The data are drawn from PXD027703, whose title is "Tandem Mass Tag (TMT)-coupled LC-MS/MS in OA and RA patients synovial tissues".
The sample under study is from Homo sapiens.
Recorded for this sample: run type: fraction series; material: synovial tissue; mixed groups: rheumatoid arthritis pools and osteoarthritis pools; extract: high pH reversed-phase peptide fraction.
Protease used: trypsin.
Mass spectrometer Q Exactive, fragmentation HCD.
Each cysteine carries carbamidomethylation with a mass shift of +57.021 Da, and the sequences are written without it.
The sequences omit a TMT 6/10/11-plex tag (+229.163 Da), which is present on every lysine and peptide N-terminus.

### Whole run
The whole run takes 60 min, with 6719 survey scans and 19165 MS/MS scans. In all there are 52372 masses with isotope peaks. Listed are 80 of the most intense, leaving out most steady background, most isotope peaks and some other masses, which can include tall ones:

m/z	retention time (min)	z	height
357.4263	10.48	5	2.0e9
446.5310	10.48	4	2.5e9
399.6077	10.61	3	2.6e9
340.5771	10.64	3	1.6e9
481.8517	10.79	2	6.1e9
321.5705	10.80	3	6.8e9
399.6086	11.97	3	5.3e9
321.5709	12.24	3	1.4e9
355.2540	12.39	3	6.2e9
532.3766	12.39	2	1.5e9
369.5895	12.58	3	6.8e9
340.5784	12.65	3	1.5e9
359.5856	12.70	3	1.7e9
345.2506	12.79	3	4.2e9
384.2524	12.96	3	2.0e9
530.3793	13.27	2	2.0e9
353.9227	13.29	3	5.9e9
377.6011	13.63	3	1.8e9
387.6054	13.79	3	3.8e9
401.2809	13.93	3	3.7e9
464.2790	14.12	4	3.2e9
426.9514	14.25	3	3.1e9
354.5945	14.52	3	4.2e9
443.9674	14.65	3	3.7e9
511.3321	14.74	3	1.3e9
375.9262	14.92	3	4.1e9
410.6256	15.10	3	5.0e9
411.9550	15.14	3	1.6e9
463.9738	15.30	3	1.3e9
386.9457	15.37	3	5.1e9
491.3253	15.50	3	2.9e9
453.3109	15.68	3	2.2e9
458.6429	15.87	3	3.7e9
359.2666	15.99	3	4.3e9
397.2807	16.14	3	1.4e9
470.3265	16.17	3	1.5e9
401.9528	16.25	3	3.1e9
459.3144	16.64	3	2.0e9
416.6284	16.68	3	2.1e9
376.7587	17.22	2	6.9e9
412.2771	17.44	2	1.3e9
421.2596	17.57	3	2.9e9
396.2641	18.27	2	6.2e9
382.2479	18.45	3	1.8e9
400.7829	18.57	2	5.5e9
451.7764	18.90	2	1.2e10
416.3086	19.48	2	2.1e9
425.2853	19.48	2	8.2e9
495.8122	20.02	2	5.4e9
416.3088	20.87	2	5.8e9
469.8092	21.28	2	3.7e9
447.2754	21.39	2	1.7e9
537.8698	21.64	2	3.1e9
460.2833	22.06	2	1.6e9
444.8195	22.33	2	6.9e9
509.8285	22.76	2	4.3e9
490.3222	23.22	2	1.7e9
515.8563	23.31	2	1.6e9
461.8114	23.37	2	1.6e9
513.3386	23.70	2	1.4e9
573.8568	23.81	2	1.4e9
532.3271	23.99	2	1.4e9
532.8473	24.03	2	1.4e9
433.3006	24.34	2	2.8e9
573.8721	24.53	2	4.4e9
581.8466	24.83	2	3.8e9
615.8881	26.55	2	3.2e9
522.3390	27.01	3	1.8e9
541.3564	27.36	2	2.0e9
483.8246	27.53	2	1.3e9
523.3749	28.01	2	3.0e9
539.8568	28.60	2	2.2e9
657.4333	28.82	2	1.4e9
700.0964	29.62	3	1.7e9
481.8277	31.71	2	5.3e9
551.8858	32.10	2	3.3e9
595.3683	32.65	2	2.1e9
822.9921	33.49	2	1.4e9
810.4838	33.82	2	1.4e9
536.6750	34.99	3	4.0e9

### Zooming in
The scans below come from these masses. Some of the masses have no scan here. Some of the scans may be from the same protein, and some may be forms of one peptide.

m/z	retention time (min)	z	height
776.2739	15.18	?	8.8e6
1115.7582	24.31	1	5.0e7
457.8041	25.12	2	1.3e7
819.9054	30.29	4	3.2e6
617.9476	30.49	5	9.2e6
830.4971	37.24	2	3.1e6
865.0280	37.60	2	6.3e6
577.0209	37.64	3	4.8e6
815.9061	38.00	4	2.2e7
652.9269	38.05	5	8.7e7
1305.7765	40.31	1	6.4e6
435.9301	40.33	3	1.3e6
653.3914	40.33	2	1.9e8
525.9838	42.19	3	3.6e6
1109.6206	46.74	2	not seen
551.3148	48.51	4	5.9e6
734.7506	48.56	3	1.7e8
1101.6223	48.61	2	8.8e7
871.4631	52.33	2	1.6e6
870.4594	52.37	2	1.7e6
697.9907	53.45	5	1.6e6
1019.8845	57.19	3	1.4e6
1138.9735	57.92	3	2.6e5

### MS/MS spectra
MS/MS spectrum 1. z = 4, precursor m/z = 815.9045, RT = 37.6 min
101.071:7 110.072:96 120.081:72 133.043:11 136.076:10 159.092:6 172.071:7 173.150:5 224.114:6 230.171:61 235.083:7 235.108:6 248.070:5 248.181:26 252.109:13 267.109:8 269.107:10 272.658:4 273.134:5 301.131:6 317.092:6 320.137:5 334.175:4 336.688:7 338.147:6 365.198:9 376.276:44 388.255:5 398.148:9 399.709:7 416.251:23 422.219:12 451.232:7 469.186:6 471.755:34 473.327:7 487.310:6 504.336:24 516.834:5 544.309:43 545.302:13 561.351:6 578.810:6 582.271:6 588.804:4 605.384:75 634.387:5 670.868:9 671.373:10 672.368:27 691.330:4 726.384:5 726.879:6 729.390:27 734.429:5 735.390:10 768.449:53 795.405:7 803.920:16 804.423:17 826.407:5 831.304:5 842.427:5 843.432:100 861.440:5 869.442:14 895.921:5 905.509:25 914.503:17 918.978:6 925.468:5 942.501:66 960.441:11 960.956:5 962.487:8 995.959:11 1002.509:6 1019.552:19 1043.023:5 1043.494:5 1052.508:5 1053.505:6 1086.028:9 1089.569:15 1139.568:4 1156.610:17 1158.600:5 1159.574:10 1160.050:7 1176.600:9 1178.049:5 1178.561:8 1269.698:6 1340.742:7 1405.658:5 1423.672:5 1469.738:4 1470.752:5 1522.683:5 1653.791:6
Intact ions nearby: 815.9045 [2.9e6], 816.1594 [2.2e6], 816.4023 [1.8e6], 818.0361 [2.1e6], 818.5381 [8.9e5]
Candidate: WQQGNVFSCSVMHEALHNHYTQK with an M+1 precursor (fairly high)
Source protein: Immunoglobulin gamma-1 heavy chain (P0DOX5) (or a close relative)
Peaks accounted for:
101.071: immonium Q
110.072: immonium H
120.081: immonium F
133.043: immonium C(cam)
136.076: immonium Y
159.092: immonium W
172.071: internal GN
224.114: internal HN-CO
230.171: whole tag
235.108: internal FS
248.070: internal SC
252.109: internal HN
267.109: internal HE
269.107: internal MH
273.134: internal HY-CO
301.131: internal HY
320.137: internal HEA-H2O
334.175: internal VFS
338.147: internal HEA
376.276: y_1
388.255: a_1
398.148: internal MHE
416.251: b_1
451.232: internal HEAL
469.186: internal MHEA
487.310: y_2-NH3
504.336: y_2
544.309: b_2
578.810: y_7²⁺
605.384: y_3
670.868: y_9²⁺
671.373: y_9²⁺ M+1
672.368: b_3
726.384: y_10-H2O²⁺
726.879: y_10-NH3²⁺
729.390: b_4
735.390: y_10²⁺
768.449: y_4
795.405: y_11-NH3²⁺
803.920: y_11²⁺
804.423: y_11²⁺ M+1
826.407: b_5-NH3
843.432: b_5
869.442: y_12²⁺
895.921: b_13²⁺
905.509: y_5
914.503: a_6
918.978: y_13²⁺
925.468: b_6-NH3
942.501: b_6
960.441: b_14²⁺
962.487: y_14²⁺
995.959: b_15²⁺
1019.552: y_6
1043.494: b_16-H2O²⁺
1052.508: b_16²⁺
1086.028: y_16²⁺
1089.569: b_7
1139.568: y_7-NH3
1156.610: y_7
1158.600: b_8-H2O
1176.600: b_8
1178.049: b_18²⁺
1269.698: y_8
1340.742: y_9
1405.658: b_10-H2O
1423.672: b_10
1653.791: b_12

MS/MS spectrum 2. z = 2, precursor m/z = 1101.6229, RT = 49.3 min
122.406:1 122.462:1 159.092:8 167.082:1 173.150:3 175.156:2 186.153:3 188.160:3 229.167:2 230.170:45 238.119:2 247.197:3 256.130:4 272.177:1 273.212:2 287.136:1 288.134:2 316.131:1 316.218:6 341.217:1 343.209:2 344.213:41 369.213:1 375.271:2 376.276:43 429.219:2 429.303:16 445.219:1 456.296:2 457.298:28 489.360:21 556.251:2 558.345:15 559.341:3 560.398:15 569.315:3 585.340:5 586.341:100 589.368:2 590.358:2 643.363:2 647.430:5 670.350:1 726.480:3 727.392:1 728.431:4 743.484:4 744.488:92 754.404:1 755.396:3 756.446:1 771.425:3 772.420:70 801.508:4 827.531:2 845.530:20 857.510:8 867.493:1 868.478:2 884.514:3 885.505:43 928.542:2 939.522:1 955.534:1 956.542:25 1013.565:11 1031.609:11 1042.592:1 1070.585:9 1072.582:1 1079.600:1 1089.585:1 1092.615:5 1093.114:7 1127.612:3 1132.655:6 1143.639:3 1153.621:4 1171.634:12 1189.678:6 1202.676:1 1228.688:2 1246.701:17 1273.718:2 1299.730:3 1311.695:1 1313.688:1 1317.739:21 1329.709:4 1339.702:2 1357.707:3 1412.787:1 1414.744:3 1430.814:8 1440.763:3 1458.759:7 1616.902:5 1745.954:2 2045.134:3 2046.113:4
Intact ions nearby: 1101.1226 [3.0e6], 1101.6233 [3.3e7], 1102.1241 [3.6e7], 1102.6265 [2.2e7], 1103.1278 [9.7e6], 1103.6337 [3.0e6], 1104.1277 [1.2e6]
Candidate: NLEWIAGGTWTPSALK (high)
Source protein: Collagen alpha-2(VI) chain (COL6A2, P12110)
Peaks accounted for:
159.092: immonium W
230.170: whole tag
238.119: internal PSA-H2O
256.130: internal PSA
287.136: internal AGGT
288.134: internal TW
316.131: internal EW
316.218: a_1
344.213: b_1
369.213: internal PSAL
376.276: y_1
429.303: a_2
457.298: b_2
489.360: y_2
558.345: a_3
560.398: y_3
569.315: b_3-NH3
586.341: b_3
647.430: y_4
744.488: y_5
754.404: b_4-H2O
755.396: b_4-NH3
772.420: b_4
845.530: y_6
857.510: a_5
867.493: b_5-H2O
868.478: b_5-NH3
885.505: b_5
928.542: a_6
939.522: b_6-NH3
956.542: b_6
1013.565: b_7
1031.609: y_7
1042.592: a_8
1070.585: b_8
1092.615: precursor-H2O²⁺
1093.114: precursor-NH3²⁺
1132.655: y_8
1143.639: a_9
1153.621: b_9-H2O
1171.634: b_9
1189.678: y_9
1228.688: y_10-H2O
1246.701: y_10
1299.730: y_11-H2O
1317.739: y_11
1329.709: a_10
1339.702: b_10-H2O
1357.707: b_10
1430.814: y_12
1458.759: b_11
1616.902: y_13
1745.954: y_14

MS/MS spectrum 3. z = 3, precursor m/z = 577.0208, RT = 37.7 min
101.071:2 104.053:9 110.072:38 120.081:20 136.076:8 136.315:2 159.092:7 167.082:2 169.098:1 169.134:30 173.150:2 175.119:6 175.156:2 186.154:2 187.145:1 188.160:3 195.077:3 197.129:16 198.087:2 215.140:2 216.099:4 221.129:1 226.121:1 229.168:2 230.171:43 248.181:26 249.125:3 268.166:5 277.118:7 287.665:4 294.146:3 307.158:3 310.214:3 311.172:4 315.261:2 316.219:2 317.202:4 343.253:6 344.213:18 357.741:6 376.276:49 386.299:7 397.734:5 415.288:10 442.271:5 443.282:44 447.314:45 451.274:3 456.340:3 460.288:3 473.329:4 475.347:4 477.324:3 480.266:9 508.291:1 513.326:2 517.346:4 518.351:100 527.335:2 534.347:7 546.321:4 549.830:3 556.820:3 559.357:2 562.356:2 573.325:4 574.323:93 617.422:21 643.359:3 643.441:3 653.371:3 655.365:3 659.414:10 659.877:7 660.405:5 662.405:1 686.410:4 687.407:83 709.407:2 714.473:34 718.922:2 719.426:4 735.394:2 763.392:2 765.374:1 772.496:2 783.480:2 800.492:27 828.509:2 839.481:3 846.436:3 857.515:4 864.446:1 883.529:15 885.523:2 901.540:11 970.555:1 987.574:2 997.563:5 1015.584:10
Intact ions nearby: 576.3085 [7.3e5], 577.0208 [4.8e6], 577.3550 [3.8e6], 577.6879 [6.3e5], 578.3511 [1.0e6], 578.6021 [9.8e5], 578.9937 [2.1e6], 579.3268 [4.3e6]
Candidate: NVMILTNPVAAK (high)
Source protein: Testin (TES, Q9UGI8)
Peaks accounted for:
104.053: immonium M
169.134: internal PV-CO
187.145: internal LT-CO
197.129: internal PV
198.087: internal TN-H2O
215.140: internal LT
216.099: internal TN
230.171: whole tag
268.166: internal PVA
311.172: internal NPV
316.219: a_1
344.213: b_1
357.741: y_5²⁺
376.276: y_1
415.288: a_2
443.282: b_2
447.314: y_2
518.351: y_3
574.323: b_3
617.422: y_4
659.414: a_4
687.407: b_4
714.473: y_5
772.496: a_5
800.492: b_5
828.509: y_6
883.529: b_6-H2O
901.540: b_6
1015.584: b_7

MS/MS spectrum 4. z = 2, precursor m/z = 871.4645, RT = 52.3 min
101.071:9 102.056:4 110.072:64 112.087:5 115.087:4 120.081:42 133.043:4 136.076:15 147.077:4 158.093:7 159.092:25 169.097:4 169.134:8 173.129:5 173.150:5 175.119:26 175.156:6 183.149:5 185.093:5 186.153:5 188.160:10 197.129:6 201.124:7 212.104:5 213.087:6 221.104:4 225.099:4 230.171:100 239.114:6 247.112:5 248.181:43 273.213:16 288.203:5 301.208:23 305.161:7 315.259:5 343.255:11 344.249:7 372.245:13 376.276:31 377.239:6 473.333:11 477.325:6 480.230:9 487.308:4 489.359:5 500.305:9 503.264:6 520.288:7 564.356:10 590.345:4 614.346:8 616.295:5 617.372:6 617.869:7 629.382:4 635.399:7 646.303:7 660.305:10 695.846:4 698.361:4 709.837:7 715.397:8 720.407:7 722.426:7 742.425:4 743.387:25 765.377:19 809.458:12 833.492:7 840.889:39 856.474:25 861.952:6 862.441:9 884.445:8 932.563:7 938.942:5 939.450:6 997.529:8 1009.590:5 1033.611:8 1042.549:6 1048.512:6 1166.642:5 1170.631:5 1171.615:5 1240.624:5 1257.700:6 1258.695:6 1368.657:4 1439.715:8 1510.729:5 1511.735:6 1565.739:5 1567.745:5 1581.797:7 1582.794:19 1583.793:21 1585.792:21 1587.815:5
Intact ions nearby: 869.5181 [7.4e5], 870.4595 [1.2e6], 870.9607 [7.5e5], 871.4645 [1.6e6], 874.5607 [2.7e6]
Candidate: AAQNEIWQTFFR with an M+2 precursor (high)
Source protein: V-type proton ATPase 116 kDa subunit a 3 (TCIRG1, Q13488)
Peaks accounted for:
101.071: immonium Q
102.056: immonium E
112.087: immonium R-NH3
120.081: immonium F
158.093: y_1-NH3
159.092: immonium W
175.119: y_1
230.171: whole tag
273.213: a_1
301.208: b_1
305.161: y_2-NH3
344.249: a_2
372.245: b_2
500.305: b_3
614.346: b_4
698.361: y_5
715.397: a_5
743.387: b_5
856.474: b_6
861.952: precursor-NH3²⁺
884.445: y_6
997.529: y_7
1042.549: b_7
1240.624: y_9
1439.715: y_11

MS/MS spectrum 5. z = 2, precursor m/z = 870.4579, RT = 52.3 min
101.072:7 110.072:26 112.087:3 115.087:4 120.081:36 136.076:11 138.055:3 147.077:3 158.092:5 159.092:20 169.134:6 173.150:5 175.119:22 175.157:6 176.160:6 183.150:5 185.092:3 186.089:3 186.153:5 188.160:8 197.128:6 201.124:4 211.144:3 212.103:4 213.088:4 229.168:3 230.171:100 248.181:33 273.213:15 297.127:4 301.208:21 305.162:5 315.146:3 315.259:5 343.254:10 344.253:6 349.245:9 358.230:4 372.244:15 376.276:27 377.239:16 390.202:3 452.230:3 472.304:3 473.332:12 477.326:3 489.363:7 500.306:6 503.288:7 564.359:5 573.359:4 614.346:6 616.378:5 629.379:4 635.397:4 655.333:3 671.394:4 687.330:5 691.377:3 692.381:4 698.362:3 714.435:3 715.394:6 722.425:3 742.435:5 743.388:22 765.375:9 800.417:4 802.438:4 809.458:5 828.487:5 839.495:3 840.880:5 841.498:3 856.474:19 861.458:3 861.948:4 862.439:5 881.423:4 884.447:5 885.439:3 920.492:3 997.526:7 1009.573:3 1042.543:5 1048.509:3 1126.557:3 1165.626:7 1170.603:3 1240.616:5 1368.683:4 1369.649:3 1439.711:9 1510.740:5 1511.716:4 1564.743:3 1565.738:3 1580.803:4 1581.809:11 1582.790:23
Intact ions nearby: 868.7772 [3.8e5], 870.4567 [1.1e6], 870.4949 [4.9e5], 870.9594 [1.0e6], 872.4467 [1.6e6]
Candidate: AAQNEIWQTFFR (high)
Source protein: V-type proton ATPase 116 kDa subunit a 3 (TCIRG1, Q13488)
Peaks accounted for:
101.072: immonium Q
112.087: immonium R-NH3
120.081: immonium F
158.092: y_1-NH3
159.092: immonium W
175.119: y_1
230.171: whole tag
273.213: a_1
301.208: b_1
305.162: y_2-NH3
344.253: a_2
372.244: b_2
452.230: y_3-NH3
472.304: a_3
500.306: b_3
614.346: b_4
698.362: y_5
715.394: a_5
743.388: b_5
856.474: b_6
861.458: precursor-H2O²⁺
861.948: precursor-NH3²⁺
884.447: y_6
997.526: y_7
1042.543: b_7
1126.557: y_8
1170.603: b_8
1240.616: y_9
1368.683: y_10
1439.711: y_11

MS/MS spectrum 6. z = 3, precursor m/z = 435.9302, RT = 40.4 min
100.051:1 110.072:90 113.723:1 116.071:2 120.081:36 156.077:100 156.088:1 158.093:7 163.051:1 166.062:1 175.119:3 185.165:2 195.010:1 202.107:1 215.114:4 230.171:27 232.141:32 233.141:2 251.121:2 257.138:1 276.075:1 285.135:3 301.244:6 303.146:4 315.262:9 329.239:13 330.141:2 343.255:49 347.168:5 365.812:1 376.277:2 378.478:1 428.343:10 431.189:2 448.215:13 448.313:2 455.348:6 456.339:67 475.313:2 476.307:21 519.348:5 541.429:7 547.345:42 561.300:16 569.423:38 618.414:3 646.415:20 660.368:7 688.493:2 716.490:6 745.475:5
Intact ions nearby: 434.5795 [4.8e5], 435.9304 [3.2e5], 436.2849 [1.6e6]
Candidate: VFAVVITDGR (high)
Source protein: Collagen alpha-2(VI) chain (COL6A2, P12110)
Peaks accounted for:
120.081: immonium F
158.093: y_1-NH3
175.119: y_1
215.114: y_2-NH3
230.171: whole tag
232.141: y_2
301.244: a_1
329.239: b_1
330.141: y_3-NH3
347.168: y_3
431.189: y_4-NH3
448.215: y_4
448.313: a_2
476.307: b_2
519.348: a_3
547.345: b_3
561.300: y_5
618.414: a_4
646.415: b_4
660.368: y_6
745.475: b_5

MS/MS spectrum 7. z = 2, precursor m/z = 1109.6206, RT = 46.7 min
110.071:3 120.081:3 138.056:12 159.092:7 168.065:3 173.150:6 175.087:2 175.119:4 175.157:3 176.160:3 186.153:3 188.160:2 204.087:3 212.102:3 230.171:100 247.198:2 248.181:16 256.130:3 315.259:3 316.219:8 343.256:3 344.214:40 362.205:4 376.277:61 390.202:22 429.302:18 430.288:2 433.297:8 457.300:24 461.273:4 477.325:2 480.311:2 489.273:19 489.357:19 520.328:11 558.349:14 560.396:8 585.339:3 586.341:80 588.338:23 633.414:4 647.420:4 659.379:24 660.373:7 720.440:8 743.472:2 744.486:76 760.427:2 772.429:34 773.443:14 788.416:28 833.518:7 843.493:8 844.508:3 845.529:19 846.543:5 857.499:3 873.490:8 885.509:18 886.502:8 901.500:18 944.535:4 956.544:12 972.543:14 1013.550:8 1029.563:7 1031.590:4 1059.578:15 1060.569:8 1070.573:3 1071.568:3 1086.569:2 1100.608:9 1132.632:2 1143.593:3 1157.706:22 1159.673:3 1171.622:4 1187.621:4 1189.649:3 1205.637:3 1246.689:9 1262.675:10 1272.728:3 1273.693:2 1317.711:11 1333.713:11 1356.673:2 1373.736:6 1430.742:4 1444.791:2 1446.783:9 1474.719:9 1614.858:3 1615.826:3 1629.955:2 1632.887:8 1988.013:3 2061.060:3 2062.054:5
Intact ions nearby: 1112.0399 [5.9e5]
Against scan 2, the neutral mass is about 16.00 Da heavier. The peaks in common include scan 2's y_2, y_3, y_4, y_5, y_6, y_7, y_10 and y_11. Moved by the same mass: scan 2's b_4 to 788.416, b_5 to 901.500, b_6 to 972.543, b_7 to 1029.563, b_8 to 1086.569.
Candidate: NLEW[+15.9949]IAGGTWTPSALK (low); alternatively NLEWIAGGTW[+15.9949]TPSALK (very low)
Source protein: Collagen alpha-2(VI) chain (COL6A2, P12110), if the peptide is right
Peaks accounted for under the best match:
159.092: immonium W
230.171: whole tag
256.130: internal PSA
316.219: a_1
344.214: b_1
376.277: y_1
429.302: a_2
457.300: b_2
489.357: y_2
558.349: a_3
560.396: y_3
586.341: b_3
647.420: y_4
659.379: y_11²⁺
744.486: y_5
788.416: b_4
845.529: y_6
901.500: b_5
944.535: a_6
972.543: b_6
1029.563: b_7
1031.590: y_7
1086.569: b_8
1100.608: precursor-H2O²⁺
1187.621: b_9
1246.689: y_10
1317.711: y_11
1356.673: b_10-NH3
1614.858: y_13-H2O
1632.887: y_13

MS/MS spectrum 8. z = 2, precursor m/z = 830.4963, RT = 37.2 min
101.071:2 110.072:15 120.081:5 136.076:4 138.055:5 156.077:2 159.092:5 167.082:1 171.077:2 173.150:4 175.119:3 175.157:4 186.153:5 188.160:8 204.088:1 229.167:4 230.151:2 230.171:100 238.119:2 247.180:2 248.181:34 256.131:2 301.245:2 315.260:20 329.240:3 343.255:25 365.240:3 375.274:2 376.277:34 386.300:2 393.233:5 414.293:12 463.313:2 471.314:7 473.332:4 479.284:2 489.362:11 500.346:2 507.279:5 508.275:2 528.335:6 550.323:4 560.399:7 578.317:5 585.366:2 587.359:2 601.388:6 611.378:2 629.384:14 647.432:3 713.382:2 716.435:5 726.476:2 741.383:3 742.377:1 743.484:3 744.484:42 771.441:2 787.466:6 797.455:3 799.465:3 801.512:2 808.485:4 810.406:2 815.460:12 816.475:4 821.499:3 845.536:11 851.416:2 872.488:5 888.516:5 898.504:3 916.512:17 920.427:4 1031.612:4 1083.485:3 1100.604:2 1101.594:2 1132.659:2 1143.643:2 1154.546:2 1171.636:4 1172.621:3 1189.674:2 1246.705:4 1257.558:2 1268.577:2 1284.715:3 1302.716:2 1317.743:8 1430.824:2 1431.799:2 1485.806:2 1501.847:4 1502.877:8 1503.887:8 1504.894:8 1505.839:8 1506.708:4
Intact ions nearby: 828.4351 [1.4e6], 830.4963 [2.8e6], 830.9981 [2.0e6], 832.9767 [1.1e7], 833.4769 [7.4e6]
Relative to scan 2, the neutral mass is about 542.25 Da lighter. Recurring here: that scan's y_4, y_5, y_6, y_7, y_8, y_9, y_10 and y_11. Moved by the same mass: scan 2's b_5 to 343.255 (b_1 here), b_6 to 414.293 (b_2 here), b_7 to 471.314 (b_3 here), b_8 to 528.335 (b_4 here), b_9 to 629.384 (b_5 here).
Candidate: IAGGTWTPSALK (high)
Source protein: Collagen alpha-2(VI) chain (COL6A2, P12110)
Peaks accounted for:
159.092: immonium W
230.171: whole tag
238.119: internal PSA-H2O
256.131: internal PSA
315.260: a_1
343.255: b_1
376.277: y_1
386.300: a_2
414.293: b_2
471.314: b_3
489.362: y_2
528.335: b_4
560.399: y_3
601.388: a_5
611.378: b_5-H2O
629.384: b_5
647.432: y_4
726.476: y_5-H2O
744.484: y_5
787.466: a_6
797.455: b_6-H2O
815.460: b_6
821.499: precursor-H2O²⁺
845.536: y_6
888.516: a_7
898.504: b_7-H2O
916.512: b_7
1031.612: y_7
1100.604: b_9
1132.659: y_8
1143.643: a_10
1171.636: b_10
1189.674: y_9
1246.705: y_10
1284.715: b_11
1317.743: y_11

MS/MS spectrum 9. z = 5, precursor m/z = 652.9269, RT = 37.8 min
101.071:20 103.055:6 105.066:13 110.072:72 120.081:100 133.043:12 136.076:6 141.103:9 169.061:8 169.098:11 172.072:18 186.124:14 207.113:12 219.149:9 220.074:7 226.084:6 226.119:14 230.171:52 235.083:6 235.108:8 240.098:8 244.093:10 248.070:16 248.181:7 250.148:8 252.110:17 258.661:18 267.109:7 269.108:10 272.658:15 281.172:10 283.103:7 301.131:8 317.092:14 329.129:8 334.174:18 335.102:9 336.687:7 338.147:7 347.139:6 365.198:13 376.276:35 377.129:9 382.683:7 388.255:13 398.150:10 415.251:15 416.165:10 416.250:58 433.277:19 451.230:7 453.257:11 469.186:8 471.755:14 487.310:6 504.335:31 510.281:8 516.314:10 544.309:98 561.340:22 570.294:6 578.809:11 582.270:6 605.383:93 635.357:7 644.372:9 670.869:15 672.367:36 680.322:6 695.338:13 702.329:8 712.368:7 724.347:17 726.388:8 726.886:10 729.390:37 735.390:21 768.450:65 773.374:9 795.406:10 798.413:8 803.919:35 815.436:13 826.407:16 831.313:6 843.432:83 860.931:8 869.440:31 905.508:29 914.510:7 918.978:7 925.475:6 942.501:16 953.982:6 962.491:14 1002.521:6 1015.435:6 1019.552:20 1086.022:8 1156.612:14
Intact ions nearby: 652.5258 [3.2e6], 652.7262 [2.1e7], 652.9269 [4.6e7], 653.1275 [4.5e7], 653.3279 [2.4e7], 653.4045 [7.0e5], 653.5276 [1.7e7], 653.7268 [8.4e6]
Candidate: WQQGNVFSCSVMHEALHNHYTQK with an M+1 precursor (fairly high)
Source protein: Immunoglobulin gamma-1 heavy chain (P0DOX5) (or a close relative)
Peaks accounted for:
101.071: immonium Q
110.072: immonium H
120.081: immonium F
133.043: immonium C(cam)
136.076: immonium Y
172.072: internal GN
207.113: internal FS-CO
220.074: internal SC-CO
230.171: whole tag
235.108: internal FS
248.070: internal SC
252.110: internal HN
267.109: internal HE
269.108: internal MH
301.131: internal HY
317.092: internal SCS-H2O
329.129: internal CSV-H2O
334.174: internal VFS
335.102: internal SCS
338.147: internal HEA
347.139: internal CSV
376.276: y_1
388.255: a_1
398.150: internal MHE
416.250: b_1
451.230: internal HEAL
453.257: y_5²⁺
469.186: internal MHEA
487.310: y_2-NH3
504.335: y_2
510.281: y_6²⁺
516.314: a_2
544.309: b_2
570.294: y_7-NH3²⁺
578.809: y_7²⁺
605.383: y_3
644.372: a_3
670.869: y_9²⁺
672.367: b_3
695.338: y_15³⁺
712.368: b_4-NH3
724.347: y_16³⁺
726.388: y_10-H2O²⁺
726.886: y_10-H2O²⁺ M+1
729.390: b_4
735.390: y_10²⁺
768.450: y_4
773.374: y_17³⁺
795.406: y_11-NH3²⁺
803.919: y_11²⁺
815.436: a_5
826.407: b_5-NH3
843.432: b_5
860.931: y_12-NH3²⁺
869.440: y_12²⁺
905.508: y_5
914.510: a_6
918.978: y_13²⁺
925.475: b_6-NH3
942.501: b_6
953.982: y_14-NH3²⁺
962.491: y_14²⁺
1002.521: y_6-NH3
1019.552: y_6
1086.022: y_16²⁺
1156.612: y_7

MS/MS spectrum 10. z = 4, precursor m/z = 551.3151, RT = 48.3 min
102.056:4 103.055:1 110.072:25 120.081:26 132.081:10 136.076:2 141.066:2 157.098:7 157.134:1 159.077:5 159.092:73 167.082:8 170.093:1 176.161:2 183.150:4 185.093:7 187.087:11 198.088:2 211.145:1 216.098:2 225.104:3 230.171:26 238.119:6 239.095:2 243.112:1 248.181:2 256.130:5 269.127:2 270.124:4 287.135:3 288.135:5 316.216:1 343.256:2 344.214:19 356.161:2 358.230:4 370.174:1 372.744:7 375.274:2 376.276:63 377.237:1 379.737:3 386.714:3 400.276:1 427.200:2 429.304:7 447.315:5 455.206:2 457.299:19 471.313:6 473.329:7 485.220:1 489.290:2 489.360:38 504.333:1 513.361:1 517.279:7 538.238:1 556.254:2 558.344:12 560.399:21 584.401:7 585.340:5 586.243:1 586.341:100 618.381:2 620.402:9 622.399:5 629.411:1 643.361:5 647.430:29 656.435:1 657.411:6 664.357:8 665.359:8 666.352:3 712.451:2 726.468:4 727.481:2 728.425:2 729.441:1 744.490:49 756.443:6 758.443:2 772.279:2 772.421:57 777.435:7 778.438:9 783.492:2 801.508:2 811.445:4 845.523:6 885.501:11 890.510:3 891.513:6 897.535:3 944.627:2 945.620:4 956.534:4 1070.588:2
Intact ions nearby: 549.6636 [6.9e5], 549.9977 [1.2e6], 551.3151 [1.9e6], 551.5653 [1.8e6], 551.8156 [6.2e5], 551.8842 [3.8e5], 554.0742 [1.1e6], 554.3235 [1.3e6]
Same neutral mass as scan 2, in a different charge state. Recurring here: scan 2's b_6, b_8, y_1, y_2, y_3, y_4, y_5 and y_6.
Candidate: NLEWIAGGTWTPSALK (high)
Source protein: Collagen alpha-2(VI) chain (COL6A2, P12110)
Peaks accounted for:
102.056: immonium E
141.066: internal GT-H2O
157.098: internal PS-CO
159.077: internal GT
159.092: immonium W
167.082: internal PS-H2O
185.093: internal PS
198.088: internal GGT-H2O
216.098: internal GGT
230.171: whole tag
238.119: internal PSA-H2O
256.130: internal PSA
270.124: internal TW-H2O
287.135: internal AGGT
288.135: internal TW
316.216: a_1
344.214: b_1
372.744: y_5²⁺
376.276: y_1
429.304: a_2
457.299: b_2
489.360: y_2
558.344: a_3
560.399: y_3
586.341: b_3
647.430: y_4
726.468: y_5-H2O
744.490: y_5
772.421: b_4
845.523: y_6
885.501: b_5
956.534: b_6
1070.588: b_8

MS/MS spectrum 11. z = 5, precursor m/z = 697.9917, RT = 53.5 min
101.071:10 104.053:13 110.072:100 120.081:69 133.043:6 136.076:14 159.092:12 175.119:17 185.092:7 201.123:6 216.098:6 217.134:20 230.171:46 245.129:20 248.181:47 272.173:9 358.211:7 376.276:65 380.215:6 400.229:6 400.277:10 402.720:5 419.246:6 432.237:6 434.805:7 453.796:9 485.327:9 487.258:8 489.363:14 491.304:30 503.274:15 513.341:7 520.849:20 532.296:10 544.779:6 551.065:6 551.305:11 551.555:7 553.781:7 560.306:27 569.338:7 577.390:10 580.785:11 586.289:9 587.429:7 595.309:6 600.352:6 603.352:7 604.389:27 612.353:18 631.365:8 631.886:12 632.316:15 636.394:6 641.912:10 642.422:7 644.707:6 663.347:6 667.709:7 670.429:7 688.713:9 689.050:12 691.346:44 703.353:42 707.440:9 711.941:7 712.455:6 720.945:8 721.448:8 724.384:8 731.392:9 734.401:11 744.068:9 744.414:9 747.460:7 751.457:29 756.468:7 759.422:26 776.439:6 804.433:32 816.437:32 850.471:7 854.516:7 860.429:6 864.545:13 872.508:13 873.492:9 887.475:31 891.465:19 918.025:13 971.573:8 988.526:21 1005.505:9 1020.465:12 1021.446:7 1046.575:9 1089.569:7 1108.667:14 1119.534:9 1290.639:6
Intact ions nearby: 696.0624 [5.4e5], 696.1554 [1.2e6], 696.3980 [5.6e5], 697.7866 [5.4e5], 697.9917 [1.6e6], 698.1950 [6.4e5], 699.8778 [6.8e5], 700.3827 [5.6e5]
Candidate: KPALTAIEGTAHGEPCHFPFLFLDK with an M+2 precursor (high)
Source protein: Protein sel-1 homolog 1 (SEL1L, Q9UBV2)
Peaks accounted for:
110.072: immonium H
120.081: immonium F
133.043: immonium C(cam)
230.171: whole tag
358.211: internal PFL
376.276: y_1
434.805: b_4²⁺
485.327: b_5²⁺
491.304: y_2
520.849: b_6²⁺
569.338: b_13³⁺
577.390: b_7²⁺
587.429: b_1
604.389: y_3
612.353: b_14³⁺
641.912: b_8²⁺
644.707: b_15³⁺
670.429: b_9²⁺
711.941: b_10-H2O²⁺
720.945: b_10²⁺
721.448: b_10²⁺ M+1
747.460: b_11-H2O²⁺
751.457: y_4
756.468: b_11²⁺
816.437: y_11-H2O²⁺
864.545: y_5
918.025: b_14²⁺
1046.575: b_16²⁺
1108.667: y_7

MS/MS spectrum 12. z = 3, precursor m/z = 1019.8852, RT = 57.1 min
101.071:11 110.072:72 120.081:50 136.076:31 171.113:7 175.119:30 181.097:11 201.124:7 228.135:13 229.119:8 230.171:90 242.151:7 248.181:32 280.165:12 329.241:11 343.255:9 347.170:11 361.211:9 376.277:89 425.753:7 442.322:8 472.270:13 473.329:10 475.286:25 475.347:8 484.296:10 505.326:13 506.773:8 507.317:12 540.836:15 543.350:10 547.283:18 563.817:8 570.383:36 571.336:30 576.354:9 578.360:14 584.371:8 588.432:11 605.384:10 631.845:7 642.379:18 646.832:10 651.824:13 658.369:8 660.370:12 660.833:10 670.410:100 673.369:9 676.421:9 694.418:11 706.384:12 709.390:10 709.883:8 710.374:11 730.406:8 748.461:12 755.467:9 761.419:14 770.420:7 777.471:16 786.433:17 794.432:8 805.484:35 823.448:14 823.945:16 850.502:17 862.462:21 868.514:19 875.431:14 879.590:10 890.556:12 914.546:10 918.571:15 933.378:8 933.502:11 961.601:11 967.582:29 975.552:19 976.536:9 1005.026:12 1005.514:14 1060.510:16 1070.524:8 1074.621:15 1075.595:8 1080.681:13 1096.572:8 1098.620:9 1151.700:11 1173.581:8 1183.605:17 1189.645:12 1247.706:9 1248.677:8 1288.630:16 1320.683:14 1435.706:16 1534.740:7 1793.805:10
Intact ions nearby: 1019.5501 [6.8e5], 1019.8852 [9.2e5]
Candidate: QNVVPTVLALGSDVDMDVLTTLSLGDR (high)
Source protein: Collagen alpha-2(VI) chain (COL6A2, P12110)
Peaks accounted for:
101.071: immonium Q
175.119: y_1
230.171: whole tag
242.151: internal ALG
347.170: y_3
472.270: b_2
543.350: a_3
547.283: y_5
571.336: b_3
660.370: y_6
660.833: y_12²⁺
670.410: b_4
761.419: y_7
850.502: b_6-H2O
862.462: y_8
868.514: b_6
967.582: b_7
975.552: y_9
1074.621: y_10
1080.681: b_8
1151.700: b_9
1189.645: y_11
1320.683: y_12
1435.706: y_13

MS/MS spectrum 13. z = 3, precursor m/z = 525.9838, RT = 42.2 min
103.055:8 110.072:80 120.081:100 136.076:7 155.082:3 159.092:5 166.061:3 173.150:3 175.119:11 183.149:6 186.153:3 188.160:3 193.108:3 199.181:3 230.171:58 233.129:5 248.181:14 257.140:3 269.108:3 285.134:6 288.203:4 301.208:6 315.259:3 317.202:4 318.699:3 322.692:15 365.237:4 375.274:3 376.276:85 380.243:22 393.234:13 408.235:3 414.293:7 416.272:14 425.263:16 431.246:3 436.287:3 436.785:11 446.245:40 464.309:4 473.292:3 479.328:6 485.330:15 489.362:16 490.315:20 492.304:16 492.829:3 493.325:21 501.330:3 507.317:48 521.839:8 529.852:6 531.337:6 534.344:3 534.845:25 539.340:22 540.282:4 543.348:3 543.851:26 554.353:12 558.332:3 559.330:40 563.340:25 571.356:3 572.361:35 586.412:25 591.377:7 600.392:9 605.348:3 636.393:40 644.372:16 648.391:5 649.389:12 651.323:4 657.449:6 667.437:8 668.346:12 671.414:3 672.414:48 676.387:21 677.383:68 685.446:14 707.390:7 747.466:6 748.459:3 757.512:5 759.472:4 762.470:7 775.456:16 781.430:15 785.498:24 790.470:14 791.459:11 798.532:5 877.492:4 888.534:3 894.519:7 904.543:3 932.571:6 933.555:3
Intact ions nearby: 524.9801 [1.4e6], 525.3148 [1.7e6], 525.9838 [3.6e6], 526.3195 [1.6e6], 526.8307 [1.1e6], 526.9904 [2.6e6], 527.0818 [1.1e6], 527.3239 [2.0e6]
Candidate: TDILLFHMK (high)
Source protein: Collagen alpha-2(VI) chain (COL6A2, P12110)
Peaks accounted for:
110.072: immonium H
120.081: immonium F
230.171: whole tag
322.692: y_3²⁺
376.276: y_1
446.245: b_2
507.317: y_2
531.337: a_3
559.330: b_3
644.372: y_3
672.414: b_4
785.498: b_5
932.571: b_6

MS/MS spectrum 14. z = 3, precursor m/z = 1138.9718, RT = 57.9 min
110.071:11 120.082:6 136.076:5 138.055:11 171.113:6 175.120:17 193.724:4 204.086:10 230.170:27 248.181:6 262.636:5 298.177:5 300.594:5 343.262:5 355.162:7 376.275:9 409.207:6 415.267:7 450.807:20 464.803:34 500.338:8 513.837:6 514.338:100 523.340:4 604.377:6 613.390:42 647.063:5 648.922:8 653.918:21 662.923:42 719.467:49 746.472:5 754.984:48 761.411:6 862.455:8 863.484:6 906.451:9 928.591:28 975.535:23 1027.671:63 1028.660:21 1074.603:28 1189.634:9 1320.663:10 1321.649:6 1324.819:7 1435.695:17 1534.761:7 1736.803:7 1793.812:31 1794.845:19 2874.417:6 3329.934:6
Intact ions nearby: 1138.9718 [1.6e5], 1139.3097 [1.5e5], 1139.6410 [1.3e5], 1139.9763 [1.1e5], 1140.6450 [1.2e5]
Relative to scan 12, the neutral mass is about 357.26 Da heavier. Shared peaks include that scan's y_1, y_7, y_8, y_9, y_10, y_11, y_12 and y_13. Moved by the same mass: that scan's b_3 to 928.591 (b_4 here), b_4 to 1027.671 (b_5 here), b_7 to 1324.819 (b_8 here).
Candidate: KQNVVPTVLALGSDVDMDVLTTLSLGDR (high)
Source protein: Collagen alpha-2(VI) chain (COL6A2, P12110)
Peaks accounted for:
171.113: internal LG
175.120: y_1
230.170: whole tag
298.177: internal VPT
415.267: b_3²⁺
464.803: b_4²⁺
514.338: b_5²⁺
604.377: b_7-H2O²⁺
613.390: b_7²⁺
653.918: b_8-H2O²⁺
662.923: b_8²⁺
719.467: b_9²⁺
746.472: b_10-NH3²⁺
754.984: b_10²⁺
761.411: y_7
862.455: y_8
928.591: b_4
975.535: y_9
1027.671: b_5
1074.603: y_10
1189.634: y_11
1320.663: y_12
1324.819: b_8
1435.695: y_13
1534.761: y_14
1736.803: y_16
1793.812: y_17

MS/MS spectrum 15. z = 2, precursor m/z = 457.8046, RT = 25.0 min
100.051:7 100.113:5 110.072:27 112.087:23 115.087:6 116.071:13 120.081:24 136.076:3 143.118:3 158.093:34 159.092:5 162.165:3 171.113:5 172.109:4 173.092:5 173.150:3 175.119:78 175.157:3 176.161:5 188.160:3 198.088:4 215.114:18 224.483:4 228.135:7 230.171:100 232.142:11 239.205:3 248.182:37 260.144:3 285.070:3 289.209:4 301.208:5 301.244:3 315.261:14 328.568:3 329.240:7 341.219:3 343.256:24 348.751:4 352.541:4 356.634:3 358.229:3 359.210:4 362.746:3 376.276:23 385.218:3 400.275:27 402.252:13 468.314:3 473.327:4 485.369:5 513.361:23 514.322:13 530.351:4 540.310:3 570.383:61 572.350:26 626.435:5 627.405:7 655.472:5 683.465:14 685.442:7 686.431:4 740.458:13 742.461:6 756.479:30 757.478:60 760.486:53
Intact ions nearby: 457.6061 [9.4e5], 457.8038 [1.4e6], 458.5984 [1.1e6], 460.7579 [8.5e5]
Candidate: IGLGLGR (fairly high)
Source protein: V-type proton ATPase 116 kDa subunit a 3 (TCIRG1, Q13488)
Peaks accounted for:
112.087: immonium R-NH3
158.093: y_1-NH3
175.119: y_1
215.114: y_2-NH3
228.135: internal GLG
230.171: whole tag
232.142: y_2
315.261: a_1
341.219: internal GLGL
343.256: b_1
385.218: y_4-NH3
400.275: b_2
402.252: y_4
485.369: a_3
513.361: b_3
570.383: b_4
572.350: y_6
655.472: a_5
683.465: b_5

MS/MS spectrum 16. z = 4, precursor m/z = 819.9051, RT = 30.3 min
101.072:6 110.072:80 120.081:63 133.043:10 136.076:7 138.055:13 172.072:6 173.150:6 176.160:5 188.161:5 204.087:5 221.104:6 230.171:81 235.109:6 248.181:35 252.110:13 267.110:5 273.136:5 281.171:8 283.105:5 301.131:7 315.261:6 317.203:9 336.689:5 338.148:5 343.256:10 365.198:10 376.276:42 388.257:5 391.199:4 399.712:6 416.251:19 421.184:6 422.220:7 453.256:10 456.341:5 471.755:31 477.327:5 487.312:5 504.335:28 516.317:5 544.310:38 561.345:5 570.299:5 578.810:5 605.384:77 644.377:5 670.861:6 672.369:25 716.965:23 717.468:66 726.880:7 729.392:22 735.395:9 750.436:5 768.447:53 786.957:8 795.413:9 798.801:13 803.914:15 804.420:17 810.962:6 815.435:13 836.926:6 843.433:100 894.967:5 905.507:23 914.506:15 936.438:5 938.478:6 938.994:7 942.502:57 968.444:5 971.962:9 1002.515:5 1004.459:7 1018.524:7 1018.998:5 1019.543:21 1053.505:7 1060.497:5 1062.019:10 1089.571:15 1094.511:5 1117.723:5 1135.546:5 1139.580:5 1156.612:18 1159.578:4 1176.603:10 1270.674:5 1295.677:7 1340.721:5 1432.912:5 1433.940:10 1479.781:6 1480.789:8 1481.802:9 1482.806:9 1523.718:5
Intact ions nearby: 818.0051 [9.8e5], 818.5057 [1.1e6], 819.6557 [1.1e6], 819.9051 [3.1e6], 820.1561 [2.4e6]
Candidate: WQQGNVFSCSVM[+15.9949]HEALHNHYTQK with an M+1 precursor (fairly high)
Source protein: Immunoglobulin gamma-1 heavy chain (P0DOX5) (or a close relative)
Peaks accounted for:
101.072: immonium Q
110.072: immonium H
120.081: immonium F
133.043: immonium C(cam)
136.076: immonium Y
172.072: internal GN
230.171: whole tag
235.109: internal FS
252.110: internal HN
267.110: internal HE
273.136: internal HY-CO
301.131: internal HY
338.148: internal HEA
376.276: y_1
388.257: a_1
416.251: b_1
453.256: y_5²⁺
487.312: y_2-NH3
504.335: y_2
516.317: a_2
544.310: b_2
570.299: y_7-NH3²⁺
578.810: y_7²⁺
605.384: y_3
644.377: a_3
670.861: y_9²⁺
672.369: b_3
726.880: y_10-NH3²⁺
729.392: b_4
735.395: y_10²⁺
750.436: y_4-H2O
768.447: y_4
795.413: y_11-NH3²⁺
803.914: y_11²⁺
804.420: y_11²⁺ M+1
815.435: a_5
843.433: b_5
905.507: y_5
914.506: a_6
942.502: b_6
968.444: b_14²⁺
1002.515: y_6-NH3
1019.543: y_6
1060.497: b_16²⁺
1089.571: b_7
1139.580: y_7-NH3
1156.612: y_7
1159.578: b_8-NH3
1176.603: b_8
1340.721: y_9

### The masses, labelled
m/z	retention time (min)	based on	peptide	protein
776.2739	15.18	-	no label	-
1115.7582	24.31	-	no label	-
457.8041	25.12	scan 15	IGLGLGR	TCIRG1
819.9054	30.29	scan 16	WQQGNVFSCSVM[+15.9949]HEALHNHYTQK with an M+1 precursor	Immunoglobulin gamma-1 heavy chain (P0DOX5) (or a close relative)
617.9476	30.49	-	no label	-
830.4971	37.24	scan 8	IAGGTWTPSALK	COL6A2
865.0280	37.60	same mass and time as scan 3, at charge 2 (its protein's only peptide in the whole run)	NVMILTNPVAAK	TES (rests on one peptide)
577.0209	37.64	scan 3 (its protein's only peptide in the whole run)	NVMILTNPVAAK	TES (rests on one peptide)
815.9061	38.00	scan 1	WQQGNVFSCSVMHEALHNHYTQK with an M+1 precursor	Immunoglobulin gamma-1 heavy chain (P0DOX5) (or a close relative)
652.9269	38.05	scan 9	WQQGNVFSCSVMHEALHNHYTQK with an M+1 precursor	Immunoglobulin gamma-1 heavy chain (P0DOX5) (or a close relative)
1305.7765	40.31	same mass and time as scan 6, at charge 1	VFAVVITDGR	COL6A2
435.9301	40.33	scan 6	VFAVVITDGR	COL6A2
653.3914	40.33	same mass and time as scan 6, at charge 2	VFAVVITDGR	COL6A2
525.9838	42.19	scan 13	TDILLFHMK	COL6A2
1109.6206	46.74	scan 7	NLEW[+15.9949]IAGGTWTPSALK (uncertain)	COL6A2, if the peptide is right
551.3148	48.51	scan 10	NLEWIAGGTWTPSALK	COL6A2
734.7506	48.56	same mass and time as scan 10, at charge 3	NLEWIAGGTWTPSALK	COL6A2
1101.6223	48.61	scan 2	NLEWIAGGTWTPSALK	COL6A2
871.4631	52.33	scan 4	AAQNEIWQTFFR with an M+2 precursor	TCIRG1
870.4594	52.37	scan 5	AAQNEIWQTFFR	TCIRG1
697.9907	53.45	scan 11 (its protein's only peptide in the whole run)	KPALTAIEGTAHGEPCHFPFLFLDK with an M+2 precursor	SEL1L (rests on one peptide)
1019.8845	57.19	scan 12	QNVVPTVLALGSDVDMDVLTTLSLGDR	COL6A2
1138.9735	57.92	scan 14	KQNVVPTVLALGSDVDMDVLTTLSLGDR	COL6A2

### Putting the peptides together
- Scans 2, 6, 8, 10, 12, 13 and 14: 6 peptides of Collagen alpha-2(VI) chain (COL6A2, P12110). These scans cover residues 63-71, 693-708, 725-734 and 966-993 of its 1019 residues. Scan 7 may belong here too.
- Scans 4, 5 and 15: 2 peptides of V-type proton ATPase 116 kDa subunit a 3 (TCIRG1, Q13488). These scans cover residues 431-442 and 758-764 of its 830 residues.